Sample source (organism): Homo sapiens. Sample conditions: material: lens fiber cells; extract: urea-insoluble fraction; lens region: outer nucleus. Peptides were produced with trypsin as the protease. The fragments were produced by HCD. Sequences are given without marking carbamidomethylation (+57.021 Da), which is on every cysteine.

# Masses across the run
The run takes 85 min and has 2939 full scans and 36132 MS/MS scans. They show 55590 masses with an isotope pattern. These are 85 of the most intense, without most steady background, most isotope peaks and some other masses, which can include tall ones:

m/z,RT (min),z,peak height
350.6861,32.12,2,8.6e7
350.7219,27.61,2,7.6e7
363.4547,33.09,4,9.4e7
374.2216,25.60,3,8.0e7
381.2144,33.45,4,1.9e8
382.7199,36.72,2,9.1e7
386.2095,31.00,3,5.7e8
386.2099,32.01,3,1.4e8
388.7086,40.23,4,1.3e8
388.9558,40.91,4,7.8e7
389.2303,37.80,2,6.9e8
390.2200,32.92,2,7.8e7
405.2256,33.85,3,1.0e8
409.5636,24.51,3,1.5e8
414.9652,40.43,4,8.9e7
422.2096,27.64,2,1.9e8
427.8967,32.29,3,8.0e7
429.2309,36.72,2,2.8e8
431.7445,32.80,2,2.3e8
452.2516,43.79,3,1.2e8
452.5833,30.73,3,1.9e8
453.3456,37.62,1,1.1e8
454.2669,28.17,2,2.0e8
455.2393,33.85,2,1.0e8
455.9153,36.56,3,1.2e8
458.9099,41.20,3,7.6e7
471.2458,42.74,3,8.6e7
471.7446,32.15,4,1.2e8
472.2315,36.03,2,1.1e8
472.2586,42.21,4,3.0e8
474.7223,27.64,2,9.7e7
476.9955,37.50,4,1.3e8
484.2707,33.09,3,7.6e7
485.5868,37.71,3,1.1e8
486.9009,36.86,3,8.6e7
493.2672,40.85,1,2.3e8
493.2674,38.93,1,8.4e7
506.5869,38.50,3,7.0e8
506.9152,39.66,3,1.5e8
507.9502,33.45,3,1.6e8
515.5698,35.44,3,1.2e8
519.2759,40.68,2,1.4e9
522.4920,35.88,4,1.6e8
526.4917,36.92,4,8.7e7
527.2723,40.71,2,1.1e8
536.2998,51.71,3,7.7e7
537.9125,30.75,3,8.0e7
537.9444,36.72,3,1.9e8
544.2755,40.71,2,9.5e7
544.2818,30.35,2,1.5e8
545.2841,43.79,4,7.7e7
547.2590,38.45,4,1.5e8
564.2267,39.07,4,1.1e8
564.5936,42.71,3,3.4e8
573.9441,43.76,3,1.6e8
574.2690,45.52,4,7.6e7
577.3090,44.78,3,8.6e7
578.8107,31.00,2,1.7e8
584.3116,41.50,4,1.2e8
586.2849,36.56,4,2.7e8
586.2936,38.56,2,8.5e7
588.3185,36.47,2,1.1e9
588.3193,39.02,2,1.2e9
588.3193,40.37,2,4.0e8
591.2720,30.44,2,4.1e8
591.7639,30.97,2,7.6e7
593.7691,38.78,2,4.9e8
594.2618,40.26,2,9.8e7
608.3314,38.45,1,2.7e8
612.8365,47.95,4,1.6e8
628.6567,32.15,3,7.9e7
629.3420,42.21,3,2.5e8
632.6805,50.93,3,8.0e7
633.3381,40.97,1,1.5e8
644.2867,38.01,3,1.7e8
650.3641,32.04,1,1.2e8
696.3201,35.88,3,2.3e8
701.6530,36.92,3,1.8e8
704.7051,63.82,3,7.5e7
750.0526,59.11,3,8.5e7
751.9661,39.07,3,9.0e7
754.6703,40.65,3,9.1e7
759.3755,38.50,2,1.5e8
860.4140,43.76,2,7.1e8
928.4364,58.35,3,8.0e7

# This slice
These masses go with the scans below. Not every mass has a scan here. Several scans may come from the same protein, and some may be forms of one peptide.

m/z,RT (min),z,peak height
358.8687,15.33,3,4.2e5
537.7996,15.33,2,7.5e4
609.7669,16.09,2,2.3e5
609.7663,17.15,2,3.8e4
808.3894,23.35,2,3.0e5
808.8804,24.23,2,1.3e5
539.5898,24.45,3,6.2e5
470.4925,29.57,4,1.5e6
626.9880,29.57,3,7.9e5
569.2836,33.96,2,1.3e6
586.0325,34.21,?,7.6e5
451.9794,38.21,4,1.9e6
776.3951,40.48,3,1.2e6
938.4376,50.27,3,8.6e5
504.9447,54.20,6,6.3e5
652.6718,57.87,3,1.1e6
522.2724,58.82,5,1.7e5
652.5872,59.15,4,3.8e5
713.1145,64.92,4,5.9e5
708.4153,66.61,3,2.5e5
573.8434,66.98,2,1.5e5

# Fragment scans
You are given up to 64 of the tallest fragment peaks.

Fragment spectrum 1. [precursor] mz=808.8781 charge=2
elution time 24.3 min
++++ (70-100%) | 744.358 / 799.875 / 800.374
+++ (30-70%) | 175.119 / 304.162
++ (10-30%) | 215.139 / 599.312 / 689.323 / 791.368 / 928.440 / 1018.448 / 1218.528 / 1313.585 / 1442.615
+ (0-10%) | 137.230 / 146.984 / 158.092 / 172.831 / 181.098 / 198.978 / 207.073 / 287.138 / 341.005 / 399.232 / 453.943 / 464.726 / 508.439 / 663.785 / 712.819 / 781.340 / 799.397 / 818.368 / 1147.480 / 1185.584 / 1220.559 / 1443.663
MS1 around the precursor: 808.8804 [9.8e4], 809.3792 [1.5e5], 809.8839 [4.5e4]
Fragment annotation: [(158.092, "y1-NH3"), (175.119, "y1"), (215.139, "a2"), (287.138, "y2-NH3"), (304.162, "y2"), (399.232, "b3"), (464.726, "b8 2+"), (599.312, "b5"), (689.323, "y5"), (712.819, "b12-H2O 2+"), (744.358, "y12 2+"), (799.397, "b7"), (799.875, "prec-H2O 2+"), (800.374, "prec-NH3 2+"), (818.368, "y6"), (928.440, "b8"), (1018.448, "y8"), (1147.480, "y9"), (1218.528, "y10"), (1313.585, "b11"), (1442.615, "b12")]
Peptide candidates:
* EIRAEAEQ(+0.98)QQQ(+0.98)ER (0.80)
* EIRAEAEQ(+0.98)QQ(+0.98)QER (0.10)
* EIRAEAEQ(+0.98)Q(+0.98)QQER (0.05)
From: Phakinin (BFSP2, Q13515)

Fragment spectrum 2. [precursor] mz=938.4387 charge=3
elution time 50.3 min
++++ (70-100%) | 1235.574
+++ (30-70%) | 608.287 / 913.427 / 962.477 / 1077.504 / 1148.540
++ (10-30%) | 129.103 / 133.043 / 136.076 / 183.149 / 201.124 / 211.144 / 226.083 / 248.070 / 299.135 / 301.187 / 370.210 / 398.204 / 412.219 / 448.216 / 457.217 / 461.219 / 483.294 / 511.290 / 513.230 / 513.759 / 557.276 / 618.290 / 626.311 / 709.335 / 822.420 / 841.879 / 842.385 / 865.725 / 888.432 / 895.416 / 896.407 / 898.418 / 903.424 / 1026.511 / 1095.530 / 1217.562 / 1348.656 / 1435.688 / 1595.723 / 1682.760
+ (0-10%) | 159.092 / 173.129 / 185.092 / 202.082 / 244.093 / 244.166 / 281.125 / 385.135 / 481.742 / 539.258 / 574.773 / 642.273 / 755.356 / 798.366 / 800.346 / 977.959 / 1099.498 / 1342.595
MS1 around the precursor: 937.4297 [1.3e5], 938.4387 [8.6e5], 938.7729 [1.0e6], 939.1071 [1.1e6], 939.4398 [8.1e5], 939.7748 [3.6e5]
Fragment annotation: [(226.083, "b2-H2O"), (244.093, "b2"), (895.416, "y26 3+"), (1077.504, "y20 2+"), (1342.595, "y26 2+")]
Peptide candidates:
* QDDATGAGQDSENEVSLVSGHQRGQAR as its M+1 isotope (0.35)

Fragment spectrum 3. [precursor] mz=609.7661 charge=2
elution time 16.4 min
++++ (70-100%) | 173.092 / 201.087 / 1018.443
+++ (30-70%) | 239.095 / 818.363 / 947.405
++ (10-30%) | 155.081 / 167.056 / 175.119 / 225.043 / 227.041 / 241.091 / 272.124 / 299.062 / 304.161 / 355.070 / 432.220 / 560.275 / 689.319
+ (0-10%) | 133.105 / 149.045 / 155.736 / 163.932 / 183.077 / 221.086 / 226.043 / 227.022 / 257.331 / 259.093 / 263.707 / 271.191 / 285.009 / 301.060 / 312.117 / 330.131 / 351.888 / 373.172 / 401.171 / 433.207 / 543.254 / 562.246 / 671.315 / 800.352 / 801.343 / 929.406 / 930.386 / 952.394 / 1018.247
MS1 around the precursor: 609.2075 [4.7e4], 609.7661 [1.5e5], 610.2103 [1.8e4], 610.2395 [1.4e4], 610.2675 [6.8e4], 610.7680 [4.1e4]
Fragment annotation: [(173.092, "a2"), (175.119, "y1"), (183.077, "b2-H2O"), (201.087, "b2"), (259.093, "internal EQ(+0.98)"), (272.124, "b3"), (304.161, "y2"), (312.117, "internal EAE-H2O"), (330.131, "internal EAE"), (373.172, "a4"), (401.171, "b4"), (432.220, "y3"), (543.254, "y4-NH3"), (560.275, "y4"), (671.315, "y5-H2O"), (689.319, "y5"), (800.352, "y6-H2O"), (801.343, "y6-NH3"), (818.363, "y6"), (930.386, "y7-NH3"), (947.405, "y7"), (1018.443, "y8")]
Peptide candidates:
* AEAEQ(+0.98)Q(+0.98)QQER (0.98)
From: Phakinin (BFSP2, Q13515)

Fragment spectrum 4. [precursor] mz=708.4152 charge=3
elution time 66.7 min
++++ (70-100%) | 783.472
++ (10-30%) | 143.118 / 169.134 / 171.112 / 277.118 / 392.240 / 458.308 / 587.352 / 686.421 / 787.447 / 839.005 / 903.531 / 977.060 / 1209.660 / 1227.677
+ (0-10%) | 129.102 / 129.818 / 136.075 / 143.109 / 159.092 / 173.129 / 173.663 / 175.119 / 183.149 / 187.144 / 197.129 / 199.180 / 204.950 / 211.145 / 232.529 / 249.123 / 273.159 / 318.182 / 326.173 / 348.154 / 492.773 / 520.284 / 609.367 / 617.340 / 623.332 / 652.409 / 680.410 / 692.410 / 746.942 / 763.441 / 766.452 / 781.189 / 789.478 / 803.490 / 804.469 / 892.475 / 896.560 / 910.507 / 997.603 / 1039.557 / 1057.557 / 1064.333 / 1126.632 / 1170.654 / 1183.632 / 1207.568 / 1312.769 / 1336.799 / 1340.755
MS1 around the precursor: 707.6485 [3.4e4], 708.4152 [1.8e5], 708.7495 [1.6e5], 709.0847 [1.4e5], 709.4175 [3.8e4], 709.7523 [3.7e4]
Fragment annotation: [(143.118, "a2"), (169.134, "internal PV-CO"), (171.112, "b2"), (175.119, "y1"), (183.149, "internal PL-CO"), (197.129, "internal PV"), (211.145, "internal PL"), (249.123, "internal FE-CO"), (277.118, "internal FE"), (318.182, "b3"), (326.173, "internal PVE"), (348.154, "internal FEA"), (392.240, "y7 2+"), (458.308, "y4"), (587.352, "y5"), (686.421, "y6"), (746.942, "y13 2+"), (766.452, "y7-NH3"), (783.472, "y7"), (787.447, "b7"), (803.490, "y14 2+"), (839.005, "y15 2+"), (896.560, "y8"), (903.531, "y16 2+"), (977.060, "y17 2+"), (1126.632, "b10"), (1209.660, "b11-H2O"), (1227.677, "b11"), (1312.769, "a12"), (1336.799, "y12"), (1340.755, "b12")]
Peptide candidates:
* GIFEALRPLETLPVEGLIR (0.99)
From: Cytoplasmic dynein 1 heavy chain 1 (DYNC1H1, Q14204)

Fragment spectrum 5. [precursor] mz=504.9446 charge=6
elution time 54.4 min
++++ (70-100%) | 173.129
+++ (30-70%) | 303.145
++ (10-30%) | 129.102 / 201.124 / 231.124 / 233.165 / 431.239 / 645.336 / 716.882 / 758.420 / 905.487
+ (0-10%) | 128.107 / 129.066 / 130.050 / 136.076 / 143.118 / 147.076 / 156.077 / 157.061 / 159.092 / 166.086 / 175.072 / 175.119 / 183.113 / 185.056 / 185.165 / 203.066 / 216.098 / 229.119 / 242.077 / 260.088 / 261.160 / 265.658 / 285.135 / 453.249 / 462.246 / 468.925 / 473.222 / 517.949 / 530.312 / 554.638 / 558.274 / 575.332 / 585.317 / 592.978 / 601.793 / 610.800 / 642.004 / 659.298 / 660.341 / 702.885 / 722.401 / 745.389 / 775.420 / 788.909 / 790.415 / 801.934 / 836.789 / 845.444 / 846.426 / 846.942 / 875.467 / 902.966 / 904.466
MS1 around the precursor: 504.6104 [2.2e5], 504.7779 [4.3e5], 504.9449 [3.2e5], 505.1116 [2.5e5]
Fragment annotation: no assignments
Peptide candidates: unknown

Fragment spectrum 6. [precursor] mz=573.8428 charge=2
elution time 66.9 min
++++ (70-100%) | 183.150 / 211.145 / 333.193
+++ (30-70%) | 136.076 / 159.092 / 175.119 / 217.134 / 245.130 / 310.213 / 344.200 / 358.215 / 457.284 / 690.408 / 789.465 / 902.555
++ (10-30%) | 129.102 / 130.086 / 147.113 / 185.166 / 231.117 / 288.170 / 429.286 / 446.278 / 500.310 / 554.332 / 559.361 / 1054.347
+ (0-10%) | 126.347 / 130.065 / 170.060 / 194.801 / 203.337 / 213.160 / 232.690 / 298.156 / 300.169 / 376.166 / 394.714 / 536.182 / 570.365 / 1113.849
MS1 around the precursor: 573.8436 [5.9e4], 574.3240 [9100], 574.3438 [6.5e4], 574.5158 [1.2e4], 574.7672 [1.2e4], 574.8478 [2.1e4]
Fragment annotation: [(129.102, "y1-H2O"), (130.086, "y1-NH3"), (147.113, "y1"), (159.092, "imm. W"), (183.150, "internal PL-CO"), (185.166, "internal LV-CO"), (211.145, "internal PL"), (213.160, "internal LV"), (217.134, "a2"), (231.117, "internal VM"), (245.130, "b2"), (300.169, "internal IW"), (310.213, "internal PLV"), (333.193, "y2"), (344.200, "internal LVM"), (358.215, "b3"), (429.286, "a4"), (446.278, "y3"), (457.284, "b4"), (500.310, "y8 2+"), (559.361, "y4"), (690.408, "y5"), (789.465, "y6"), (902.555, "y7")]
Peptide candidates:
* FPLVMLIWK (0.99)
From: Aldehyde dehydrogenase 1A1 (ALDH1A1, P00352)

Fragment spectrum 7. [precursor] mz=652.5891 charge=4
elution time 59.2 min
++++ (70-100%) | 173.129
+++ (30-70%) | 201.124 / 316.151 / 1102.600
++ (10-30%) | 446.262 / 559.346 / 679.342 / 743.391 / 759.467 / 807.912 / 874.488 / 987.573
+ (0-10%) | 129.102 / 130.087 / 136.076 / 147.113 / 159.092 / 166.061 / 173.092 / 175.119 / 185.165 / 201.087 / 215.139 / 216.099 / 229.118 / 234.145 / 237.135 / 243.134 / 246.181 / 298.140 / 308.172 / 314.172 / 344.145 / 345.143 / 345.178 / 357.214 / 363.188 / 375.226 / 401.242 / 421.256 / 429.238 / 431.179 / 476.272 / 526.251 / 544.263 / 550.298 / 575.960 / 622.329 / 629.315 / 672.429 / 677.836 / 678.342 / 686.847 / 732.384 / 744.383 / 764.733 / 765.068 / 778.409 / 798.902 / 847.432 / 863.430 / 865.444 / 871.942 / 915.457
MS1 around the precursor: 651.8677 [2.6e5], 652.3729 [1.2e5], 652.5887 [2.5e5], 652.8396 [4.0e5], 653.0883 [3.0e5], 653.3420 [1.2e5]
Fragment annotation: [(129.102, "y1-H2O"), (130.087, "y1-NH3"), (147.113, "y1"), (173.092, "y3-H2O 2+"), (234.145, "y2"), (237.135, "b2"), (298.140, "internal Q(+0.98)VS-H2O"), (308.172, "b3"), (314.172, "internal ALE"), (316.151, "internal Q(+0.98)VS"), (345.143, "internal SQE"), (345.178, "y3-H2O"), (363.188, "y3"), (421.256, "b4"), (476.272, "y4"), (550.298, "b5"), (622.329, "y10 2+"), (678.342, "y11-NH3 2+"), (679.342, "b6"), (686.847, "y11 2+"), (743.391, "y12 2+"), (778.409, "b7"), (798.902, "y13-H2O 2+"), (807.912, "y13 2+"), (847.432, "b8-H2O"), (863.430, "y14-NH3 2+"), (865.444, "b8"), (871.942, "y14 2+"), (915.457, "y15 2+")]
Peptide candidates:
* VHALEQ(+0.98)VSQELETQ(+0.98)LRMHLESK (0.98)
From: Phakinin (BFSP2, Q13515)

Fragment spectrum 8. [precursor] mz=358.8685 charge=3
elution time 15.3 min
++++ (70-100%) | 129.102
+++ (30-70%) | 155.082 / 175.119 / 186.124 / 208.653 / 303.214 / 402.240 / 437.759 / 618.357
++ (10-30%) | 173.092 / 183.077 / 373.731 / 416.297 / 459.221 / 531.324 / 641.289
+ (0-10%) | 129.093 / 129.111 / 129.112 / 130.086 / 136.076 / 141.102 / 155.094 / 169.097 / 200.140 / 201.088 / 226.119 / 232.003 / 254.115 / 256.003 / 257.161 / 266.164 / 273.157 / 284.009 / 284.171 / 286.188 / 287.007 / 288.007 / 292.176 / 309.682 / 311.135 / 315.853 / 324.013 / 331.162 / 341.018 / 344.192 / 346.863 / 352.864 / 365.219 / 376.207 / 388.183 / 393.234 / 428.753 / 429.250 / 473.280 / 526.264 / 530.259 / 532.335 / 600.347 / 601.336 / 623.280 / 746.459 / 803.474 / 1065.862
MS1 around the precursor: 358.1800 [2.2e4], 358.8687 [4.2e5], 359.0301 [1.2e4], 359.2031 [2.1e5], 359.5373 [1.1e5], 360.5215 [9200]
Fragment annotation: [(129.112, "imm. R"), (173.092, "a2"), (175.119, "y1"), (183.077, "b2-H2O"), (186.124, "internal GK"), (200.140, "y3-NH3 2+"), (201.088, "b2"), (208.653, "y3 2+"), (254.115, "b3-H2O"), (257.161, "internal AGK"), (266.164, "y4 2+"), (273.157, "internal GKS"), (286.188, "y2-NH3"), (292.176, "y8 3+"), (303.214, "y2"), (309.682, "y5 2+"), (311.135, "b4-H2O"), (315.853, "y9 3+"), (331.162, "internal KSN(+0.98)"), (344.192, "internal AGKS"), (352.864, "prec-H2O 3+"), (365.219, "y6-NH3 2+"), (373.731, "y6 2+"), (388.183, "internal GKSN(+0.98)"), (393.234, "y7-H2O 2+"), (402.240, "y7 2+"), (416.297, "y3"), (428.753, "y8-H2O 2+"), (429.250, "y8-NH3 2+"), (437.759, "y8 2+"), (473.280, "y9 2+"), (526.264, "b6-H2O"), (531.324, "y4"), (600.347, "y5-H2O"), (601.336, "y5-NH3"), (618.357, "y5"), (641.289, "b7-H2O"), (746.459, "y6"), (803.474, "y7")]
Peptide candidates:
* EAAGKSN(+0.98)LKR (0.99)
From: Aldehyde dehydrogenase 1A1 (ALDH1A1, P00352)

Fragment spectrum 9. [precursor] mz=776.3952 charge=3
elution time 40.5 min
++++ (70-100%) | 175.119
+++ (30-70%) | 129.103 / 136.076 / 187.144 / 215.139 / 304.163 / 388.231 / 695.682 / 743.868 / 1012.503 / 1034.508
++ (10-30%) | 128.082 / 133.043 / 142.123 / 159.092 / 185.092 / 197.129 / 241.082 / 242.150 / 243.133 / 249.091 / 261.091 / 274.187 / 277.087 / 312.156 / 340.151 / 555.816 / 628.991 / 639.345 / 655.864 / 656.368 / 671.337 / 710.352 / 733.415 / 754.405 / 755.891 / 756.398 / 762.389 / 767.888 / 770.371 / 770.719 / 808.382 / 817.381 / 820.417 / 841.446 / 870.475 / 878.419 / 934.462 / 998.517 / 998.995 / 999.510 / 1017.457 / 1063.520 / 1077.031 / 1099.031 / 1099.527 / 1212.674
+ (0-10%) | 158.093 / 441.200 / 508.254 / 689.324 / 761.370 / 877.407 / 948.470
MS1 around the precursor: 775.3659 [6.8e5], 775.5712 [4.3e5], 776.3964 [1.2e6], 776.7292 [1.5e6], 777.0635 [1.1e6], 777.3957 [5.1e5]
Fragment annotation: [(158.093, "y1-NH3"), (175.119, "y1"), (215.139, "a2"), (243.133, "b2"), (304.163, "y2"), (555.816, "b9 2+"), (655.864, "b11 2+"), (656.368, "b11 2+ isotope"), (689.324, "y5"), (695.682, "y17 3+"), (743.868, "y12 2+"), (755.891, "b13 2+"), (756.398, "b13 2+ isotope"), (770.719, "prec-NH3 3+"), (808.382, "y13 2+"), (817.381, "y6"), (841.446, "b7"), (934.462, "y15-NH3 2+"), (998.995, "y16-NH3 2+"), (1012.503, "b17 2+"), (1017.457, "y8"), (1034.508, "y17-NH3 2+"), (1077.031, "b18 2+"), (1099.031, "y18-NH3 2+"), (1099.527, "y18-NH3 2+ isotope")]
Peptide candidates:
* LEAELREIRAEAEQQQQ(+0.98)ER (0.30)
* LEAELREIRAEAEQ(+0.98)QQQER (0.30)
* LEAELREIRAEAEQQQ(+0.98)QER (0.20)
* LEAELREIRAEAEQQ(+0.98)QQER (0.15)
From: Phakinin (BFSP2, Q13515)

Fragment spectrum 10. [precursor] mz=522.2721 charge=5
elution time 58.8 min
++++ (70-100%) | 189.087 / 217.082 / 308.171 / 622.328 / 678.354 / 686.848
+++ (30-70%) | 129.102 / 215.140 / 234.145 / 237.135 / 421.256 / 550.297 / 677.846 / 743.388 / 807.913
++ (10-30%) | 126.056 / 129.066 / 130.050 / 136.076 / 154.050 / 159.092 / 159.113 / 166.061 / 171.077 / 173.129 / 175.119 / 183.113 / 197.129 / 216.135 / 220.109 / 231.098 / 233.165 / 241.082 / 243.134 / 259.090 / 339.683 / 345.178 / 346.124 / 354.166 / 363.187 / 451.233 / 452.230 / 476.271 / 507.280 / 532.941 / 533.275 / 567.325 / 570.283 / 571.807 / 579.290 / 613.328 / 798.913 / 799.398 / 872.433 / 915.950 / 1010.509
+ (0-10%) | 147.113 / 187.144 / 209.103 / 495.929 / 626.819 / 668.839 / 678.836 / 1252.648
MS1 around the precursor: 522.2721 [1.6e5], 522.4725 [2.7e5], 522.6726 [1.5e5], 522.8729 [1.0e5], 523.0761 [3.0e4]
Same neutral mass as scan 7, at another charge and at about the same time. A modification may sit on another residue here, which would move the fragments between the two sites. The peaks in common include that scan's y1, y2, y3, y4, y10 2+, y11 2+, y12 2+ and y13 2+.
Fragment annotation: [(129.102, "y1-H2O"), (147.113, "y1"), (189.087, "internal SQ(+0.98)-CO"), (209.103, "internal HA"), (215.140, "internal LE-CO"), (216.135, "y2-H2O"), (217.082, "internal SQ(+0.98)"), (231.098, "internal ET"), (234.145, "y2"), (237.135, "b2"), (241.082, "internal Q(+0.98)E-H2O"), (243.134, "internal LE"), (259.090, "internal Q(+0.98)E"), (308.171, "b3"), (339.683, "b6 2+"), (345.178, "y3-H2O"), (346.124, "internal SQ(+0.98)E"), (363.187, "y3"), (421.256, "b4"), (451.233, "internal HALE"), (476.271, "y4"), (495.929, "y12 3+"), (507.280, "y8 2+"), (550.297, "b5"), (571.807, "y9 2+"), (613.328, "y5"), (622.328, "y10 2+"), (677.846, "y11-H2O 2+"), (678.354, "b6"), (686.848, "y11 2+"), (743.388, "y12 2+"), (798.913, "y13-H2O 2+"), (799.398, "y13-NH3 2+"), (807.913, "y13 2+"), (872.433, "y14 2+"), (915.950, "y15 2+")]
Peptide candidates:
* VHALEQVSQ(+0.98)ELETQ(+0.98)LRMHLESK (0.90)
* VHALEQVSQELETQ(+0.98)LRMHLESK as its M+1 isotope (0.05)
From: Phakinin (BFSP2, Q13515)

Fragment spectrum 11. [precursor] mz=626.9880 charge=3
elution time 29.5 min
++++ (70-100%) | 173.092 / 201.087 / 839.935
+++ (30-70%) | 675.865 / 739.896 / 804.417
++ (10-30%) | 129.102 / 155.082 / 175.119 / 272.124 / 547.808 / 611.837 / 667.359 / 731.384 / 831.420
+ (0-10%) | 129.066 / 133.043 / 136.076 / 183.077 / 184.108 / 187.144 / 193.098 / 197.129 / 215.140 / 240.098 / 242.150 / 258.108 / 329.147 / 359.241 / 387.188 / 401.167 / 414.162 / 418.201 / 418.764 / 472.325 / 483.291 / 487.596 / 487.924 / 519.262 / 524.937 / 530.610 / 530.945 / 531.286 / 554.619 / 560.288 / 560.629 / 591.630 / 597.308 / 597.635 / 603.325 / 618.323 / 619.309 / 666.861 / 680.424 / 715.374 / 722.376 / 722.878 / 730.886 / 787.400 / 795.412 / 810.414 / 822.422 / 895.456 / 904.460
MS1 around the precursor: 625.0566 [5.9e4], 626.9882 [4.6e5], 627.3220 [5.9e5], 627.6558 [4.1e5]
Relative to scan 3, this peptide measures about 660.42 Da heavier. Shared peaks include that scan's b2, b3, b4 and y1.
Fragment annotation: [(173.092, "a2"), (175.119, "y1"), (183.077, "b2-H2O"), (201.087, "b2"), (240.098, "internal EQ-H2O"), (258.108, "internal EQ"), (272.124, "b3"), (329.147, "internal AEQ"), (359.241, "y3"), (401.167, "b4"), (418.764, "y7 2+"), (472.325, "y4"), (483.291, "y8 2+"), (547.808, "y9 2+"), (603.325, "y10-NH3 2+"), (611.837, "y10 2+"), (666.861, "y11-H2O 2+"), (667.359, "y11-NH3 2+"), (675.865, "y11 2+"), (680.424, "y6"), (730.886, "y12-H2O 2+"), (731.384, "y12-NH3 2+"), (739.896, "y12 2+"), (795.412, "y13-H2O 2+"), (804.417, "y13 2+"), (831.420, "y14-NH3 2+"), (839.935, "y14 2+"), (895.456, "y15-H2O 2+"), (904.460, "y15 2+")]
Peptide candidates:
* AEAEQQQQ(+0.98)ERAHLLAR (0.95)
* AEAEQQQ(+0.98)QERAHLLAR (0.05)
From: Phakinin (BFSP2, Q13515)

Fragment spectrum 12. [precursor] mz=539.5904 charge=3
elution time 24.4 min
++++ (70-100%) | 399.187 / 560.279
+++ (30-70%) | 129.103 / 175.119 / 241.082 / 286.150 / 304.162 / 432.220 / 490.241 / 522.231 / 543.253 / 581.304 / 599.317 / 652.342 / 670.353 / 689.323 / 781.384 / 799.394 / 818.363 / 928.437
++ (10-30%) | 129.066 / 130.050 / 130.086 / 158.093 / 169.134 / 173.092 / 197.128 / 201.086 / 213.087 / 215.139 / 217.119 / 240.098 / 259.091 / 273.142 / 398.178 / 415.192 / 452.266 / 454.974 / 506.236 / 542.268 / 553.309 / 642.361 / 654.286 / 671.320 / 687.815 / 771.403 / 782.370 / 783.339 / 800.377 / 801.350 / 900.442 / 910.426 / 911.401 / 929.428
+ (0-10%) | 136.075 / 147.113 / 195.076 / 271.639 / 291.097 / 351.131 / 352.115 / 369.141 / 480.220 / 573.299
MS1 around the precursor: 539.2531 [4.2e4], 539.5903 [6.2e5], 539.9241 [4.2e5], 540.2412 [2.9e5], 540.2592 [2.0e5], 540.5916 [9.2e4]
Compared with scan 3, the neutral mass is about 398.23 Da heavier. The peaks in common include scan 3's y1, y2, y3, y4, y5 and y6. Shifted by that mass: that scan's b2 to 599.317 (b5 here), b3 to 670.353 (b6 here), b4 to 799.394 (b7 here).
Fragment annotation: [(158.093, "y1-NH3"), (173.092, "internal AE-CO"), (175.119, "y1"), (201.086, "internal AE"), (215.139, "a2"), (241.082, "internal EQ(+0.98)-H2O"), (259.091, "internal EQ(+0.98)"), (271.639, "y4-H2O 2+"), (286.150, "y2-H2O"), (304.162, "y2"), (415.192, "y3-NH3"), (432.220, "y3"), (452.266, "b4-H2O"), (542.268, "y4-H2O"), (543.253, "y4-NH3"), (560.279, "y4"), (581.304, "b5-H2O"), (599.317, "b5"), (642.361, "a6"), (652.342, "b6-H2O"), (670.353, "b6"), (687.815, "y11 2+"), (689.323, "y5"), (771.403, "a7"), (781.384, "b7-H2O"), (782.370, "b7-NH3"), (799.394, "b7"), (818.363, "y6"), (900.442, "a8"), (910.426, "b8-H2O"), (928.437, "b8")]
Peptide candidates:
* EIRAEAEQ(+0.98)Q(+0.98)QQER (0.99)
From: Phakinin (BFSP2, Q13515)

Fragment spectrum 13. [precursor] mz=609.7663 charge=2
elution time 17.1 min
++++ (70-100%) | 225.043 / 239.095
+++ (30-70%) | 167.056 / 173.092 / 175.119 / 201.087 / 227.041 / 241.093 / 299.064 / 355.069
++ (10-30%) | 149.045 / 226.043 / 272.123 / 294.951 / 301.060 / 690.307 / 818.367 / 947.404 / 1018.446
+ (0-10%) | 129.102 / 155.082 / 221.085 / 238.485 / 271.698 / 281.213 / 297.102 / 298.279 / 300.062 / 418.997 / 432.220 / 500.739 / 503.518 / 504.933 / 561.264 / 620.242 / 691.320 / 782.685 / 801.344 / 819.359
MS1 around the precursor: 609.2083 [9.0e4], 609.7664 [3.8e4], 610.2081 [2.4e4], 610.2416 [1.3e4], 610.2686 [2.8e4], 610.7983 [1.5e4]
Same precursor as scan 3. A modification may sit on another residue here, which would move the fragments between the two sites. Shared peaks include scan 3's b2, b3, y1, y3, y6, y7 and y8.
Fragment annotation: [(173.092, "a2"), (175.119, "y1"), (201.087, "b2"), (272.123, "b3"), (432.220, "y3"), (561.264, "y4"), (690.307, "y5"), (801.344, "y6-NH3"), (818.367, "y6"), (947.404, "y7"), (1018.446, "y8")]
Peptide candidates:
* AEAEQQ(+0.98)Q(+0.98)QER (0.90)
* AEAEQQ(+0.98)QQ(+0.98)ER (0.10)
From: Phakinin (BFSP2, Q13515)

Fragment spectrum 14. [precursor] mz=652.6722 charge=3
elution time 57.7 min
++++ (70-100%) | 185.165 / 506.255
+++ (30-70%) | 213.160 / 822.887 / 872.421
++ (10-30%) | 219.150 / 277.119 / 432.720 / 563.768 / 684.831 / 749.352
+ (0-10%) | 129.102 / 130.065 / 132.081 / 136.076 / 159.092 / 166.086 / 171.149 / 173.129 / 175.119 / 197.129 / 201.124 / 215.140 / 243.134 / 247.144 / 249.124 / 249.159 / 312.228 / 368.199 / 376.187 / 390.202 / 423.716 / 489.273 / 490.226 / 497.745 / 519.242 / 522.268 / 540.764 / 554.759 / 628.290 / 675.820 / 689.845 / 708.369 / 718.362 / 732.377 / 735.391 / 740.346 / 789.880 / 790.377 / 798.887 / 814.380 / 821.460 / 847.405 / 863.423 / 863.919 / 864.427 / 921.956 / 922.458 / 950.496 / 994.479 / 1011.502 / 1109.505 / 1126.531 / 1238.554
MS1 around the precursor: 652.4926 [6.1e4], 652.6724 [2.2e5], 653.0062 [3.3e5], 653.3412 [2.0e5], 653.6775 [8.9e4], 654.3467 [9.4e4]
Fragment annotation: no assignments
Peptide candidates: no reliable match

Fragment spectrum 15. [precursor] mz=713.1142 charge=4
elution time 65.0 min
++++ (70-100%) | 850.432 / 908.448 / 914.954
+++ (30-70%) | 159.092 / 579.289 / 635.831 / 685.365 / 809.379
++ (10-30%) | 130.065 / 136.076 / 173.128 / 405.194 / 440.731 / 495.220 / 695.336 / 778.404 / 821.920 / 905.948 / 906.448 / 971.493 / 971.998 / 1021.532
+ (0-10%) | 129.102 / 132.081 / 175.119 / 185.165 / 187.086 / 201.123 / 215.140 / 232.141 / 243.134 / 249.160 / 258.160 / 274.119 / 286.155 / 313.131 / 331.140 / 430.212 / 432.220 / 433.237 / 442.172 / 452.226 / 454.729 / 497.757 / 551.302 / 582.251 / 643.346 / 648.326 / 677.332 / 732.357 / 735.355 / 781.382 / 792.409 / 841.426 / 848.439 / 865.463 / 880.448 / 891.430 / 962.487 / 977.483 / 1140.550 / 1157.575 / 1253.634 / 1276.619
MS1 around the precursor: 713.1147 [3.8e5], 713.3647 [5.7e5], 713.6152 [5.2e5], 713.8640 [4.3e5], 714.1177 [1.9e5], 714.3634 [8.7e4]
Fragment annotation: [(159.092, "imm. W"), (175.119, "y1"), (232.141, "y2"), (454.729, "y8 2+"), (891.430, "y8-NH3"), (908.448, "y8"), (1021.532, "y9")]
Peptide candidates:
* GILVN(+0.98)VPLCVDM(+15.99)SLNWLLN(+0.98)VFDSGR (0.20)
* GILVNVPLCVDM(+15.99)SLN(+0.98)WLLN(+0.98)VFDSGR (0.10)
From: Dystrophin-related protein 2 (DRP2, Q13474), if the peptide is right

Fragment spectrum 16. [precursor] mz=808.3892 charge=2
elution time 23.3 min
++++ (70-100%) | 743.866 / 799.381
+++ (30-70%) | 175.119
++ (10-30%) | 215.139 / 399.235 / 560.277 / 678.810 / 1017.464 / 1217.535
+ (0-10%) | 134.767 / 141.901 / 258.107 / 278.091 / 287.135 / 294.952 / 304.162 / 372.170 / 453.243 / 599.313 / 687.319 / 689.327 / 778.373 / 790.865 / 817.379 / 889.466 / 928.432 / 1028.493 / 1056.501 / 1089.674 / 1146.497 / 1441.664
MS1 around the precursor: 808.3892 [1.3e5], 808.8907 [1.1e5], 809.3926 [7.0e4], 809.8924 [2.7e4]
Against scan 12, this peptide measures about 0.99 Da lighter. The peaks in common include that scan's b5, b7, y1, y2, y4 and y5. Moved by the same mass, divided by the ion's charge: that scan's y6 to 817.379, y11 2+ to 687.319.
Fragment annotation: [(175.119, "y1"), (215.139, "a2"), (258.107, "internal EQ"), (287.135, "y2-NH3"), (304.162, "y2"), (399.235, "b3"), (453.243, "b4-NH3"), (560.277, "y4"), (599.313, "b5"), (678.810, "y11-NH3 2+"), (687.319, "y11 2+"), (689.327, "y5"), (743.866, "y12 2+"), (799.381, "b7"), (817.379, "y6"), (1017.464, "y8"), (1056.501, "b9"), (1146.497, "y9"), (1217.535, "y10"), (1441.664, "b12")]
Peptide candidates:
* EIRAEAEQQ(+0.98)QQER (0.65)
* EIRAEAEQ(+0.98)QQQER (0.35)
From: Phakinin (BFSP2, Q13515)

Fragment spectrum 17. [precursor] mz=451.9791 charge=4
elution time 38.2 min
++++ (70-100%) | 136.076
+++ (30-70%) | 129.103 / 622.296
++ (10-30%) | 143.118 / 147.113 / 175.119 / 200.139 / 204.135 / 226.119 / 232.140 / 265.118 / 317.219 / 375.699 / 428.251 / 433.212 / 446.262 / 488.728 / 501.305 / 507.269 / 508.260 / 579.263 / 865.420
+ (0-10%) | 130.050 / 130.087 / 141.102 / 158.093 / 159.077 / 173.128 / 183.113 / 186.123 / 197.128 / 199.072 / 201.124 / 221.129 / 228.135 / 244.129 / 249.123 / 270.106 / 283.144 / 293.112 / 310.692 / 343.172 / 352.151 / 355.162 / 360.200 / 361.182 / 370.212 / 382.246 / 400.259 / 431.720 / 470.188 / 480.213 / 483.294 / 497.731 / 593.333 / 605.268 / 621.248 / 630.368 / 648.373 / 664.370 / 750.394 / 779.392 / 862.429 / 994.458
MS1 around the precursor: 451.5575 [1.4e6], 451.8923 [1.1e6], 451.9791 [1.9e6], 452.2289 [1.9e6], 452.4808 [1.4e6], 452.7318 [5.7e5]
Fragment annotation: [(129.103, "y1-H2O"), (130.087, "y1-NH3"), (147.113, "y1"), (200.139, "a2"), (228.135, "b2"), (317.219, "y3"), (428.251, "y4-H2O"), (446.262, "y4"), (488.728, "y9-H2O 2+"), (497.731, "y9 2+"), (994.458, "y9")]
Peptide candidates:
* NLHVVFTM(+15.99)NP(+15.99)SSEGLK (0.30)
From: Cytoplasmic dynein 1 heavy chain 1 (DYNC1H1, Q14204), if the peptide is right

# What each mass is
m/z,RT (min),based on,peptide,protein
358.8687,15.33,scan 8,EAAGKSN(+0.98)LKR,ALDH1A1
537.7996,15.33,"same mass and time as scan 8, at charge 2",EAAGKSN(+0.98)LKR,ALDH1A1
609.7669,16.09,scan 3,AEAEQ(+0.98)Q(+0.98)QQER,BFSP2
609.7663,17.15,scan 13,AEAEQQ(+0.98)Q(+0.98)QER (site uncertain),BFSP2
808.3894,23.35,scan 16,EIRAEAEQQ(+0.98)QQER (site uncertain),BFSP2
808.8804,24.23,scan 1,EIRAEAEQ(+0.98)QQQ(+0.98)ER (site uncertain),BFSP2
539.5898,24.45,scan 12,EIRAEAEQ(+0.98)Q(+0.98)QQER,BFSP2
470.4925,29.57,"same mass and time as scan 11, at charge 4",AEAEQQQQ(+0.98)ERAHLLAR (site uncertain),BFSP2
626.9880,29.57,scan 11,AEAEQQQQ(+0.98)ERAHLLAR (site uncertain),BFSP2
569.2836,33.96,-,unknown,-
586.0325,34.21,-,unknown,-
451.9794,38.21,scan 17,NLHVVFTM(+15.99)NP(+15.99)SSEGLK (only a guess),"DYNC1H1, if the peptide is right"
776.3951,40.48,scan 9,LEAELREIRAEAEQQQQ(+0.98)ER (site uncertain),BFSP2
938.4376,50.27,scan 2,QDDATGAGQDSENEVSLVSGHQRGQAR as its M+1 isotope (only a guess),-
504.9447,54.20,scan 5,unknown,-
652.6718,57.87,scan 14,unknown,-
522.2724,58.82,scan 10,VHALEQVSQ(+0.98)ELETQ(+0.98)LRMHLESK,BFSP2
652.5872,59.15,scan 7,VHALEQ(+0.98)VSQELETQ(+0.98)LRMHLESK,BFSP2
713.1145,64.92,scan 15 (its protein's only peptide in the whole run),GILVN(+0.98)VPLCVDM(+15.99)SLNWLLN(+0.98)VFDSGR (only a guess),"DRP2, if the peptide is right (rests on one peptide)"
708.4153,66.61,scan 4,GIFEALRPLETLPVEGLIR,DYNC1H1
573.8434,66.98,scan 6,FPLVMLIWK,ALDH1A1

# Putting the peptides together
- Scans 1, 3, 7, 9, 10, 11, 12, 13 and 16: 5 peptides of Phakinin (BFSP2, Q13515). These scans cover residues 122-143 and 370-394 of its 415 residues.
- Scans 6 and 8: 2 peptides of Aldehyde dehydrogenase 1A1 (ALDH1A1, P00352). These scans cover residues 171-179 and 256-265 of its 501 residues.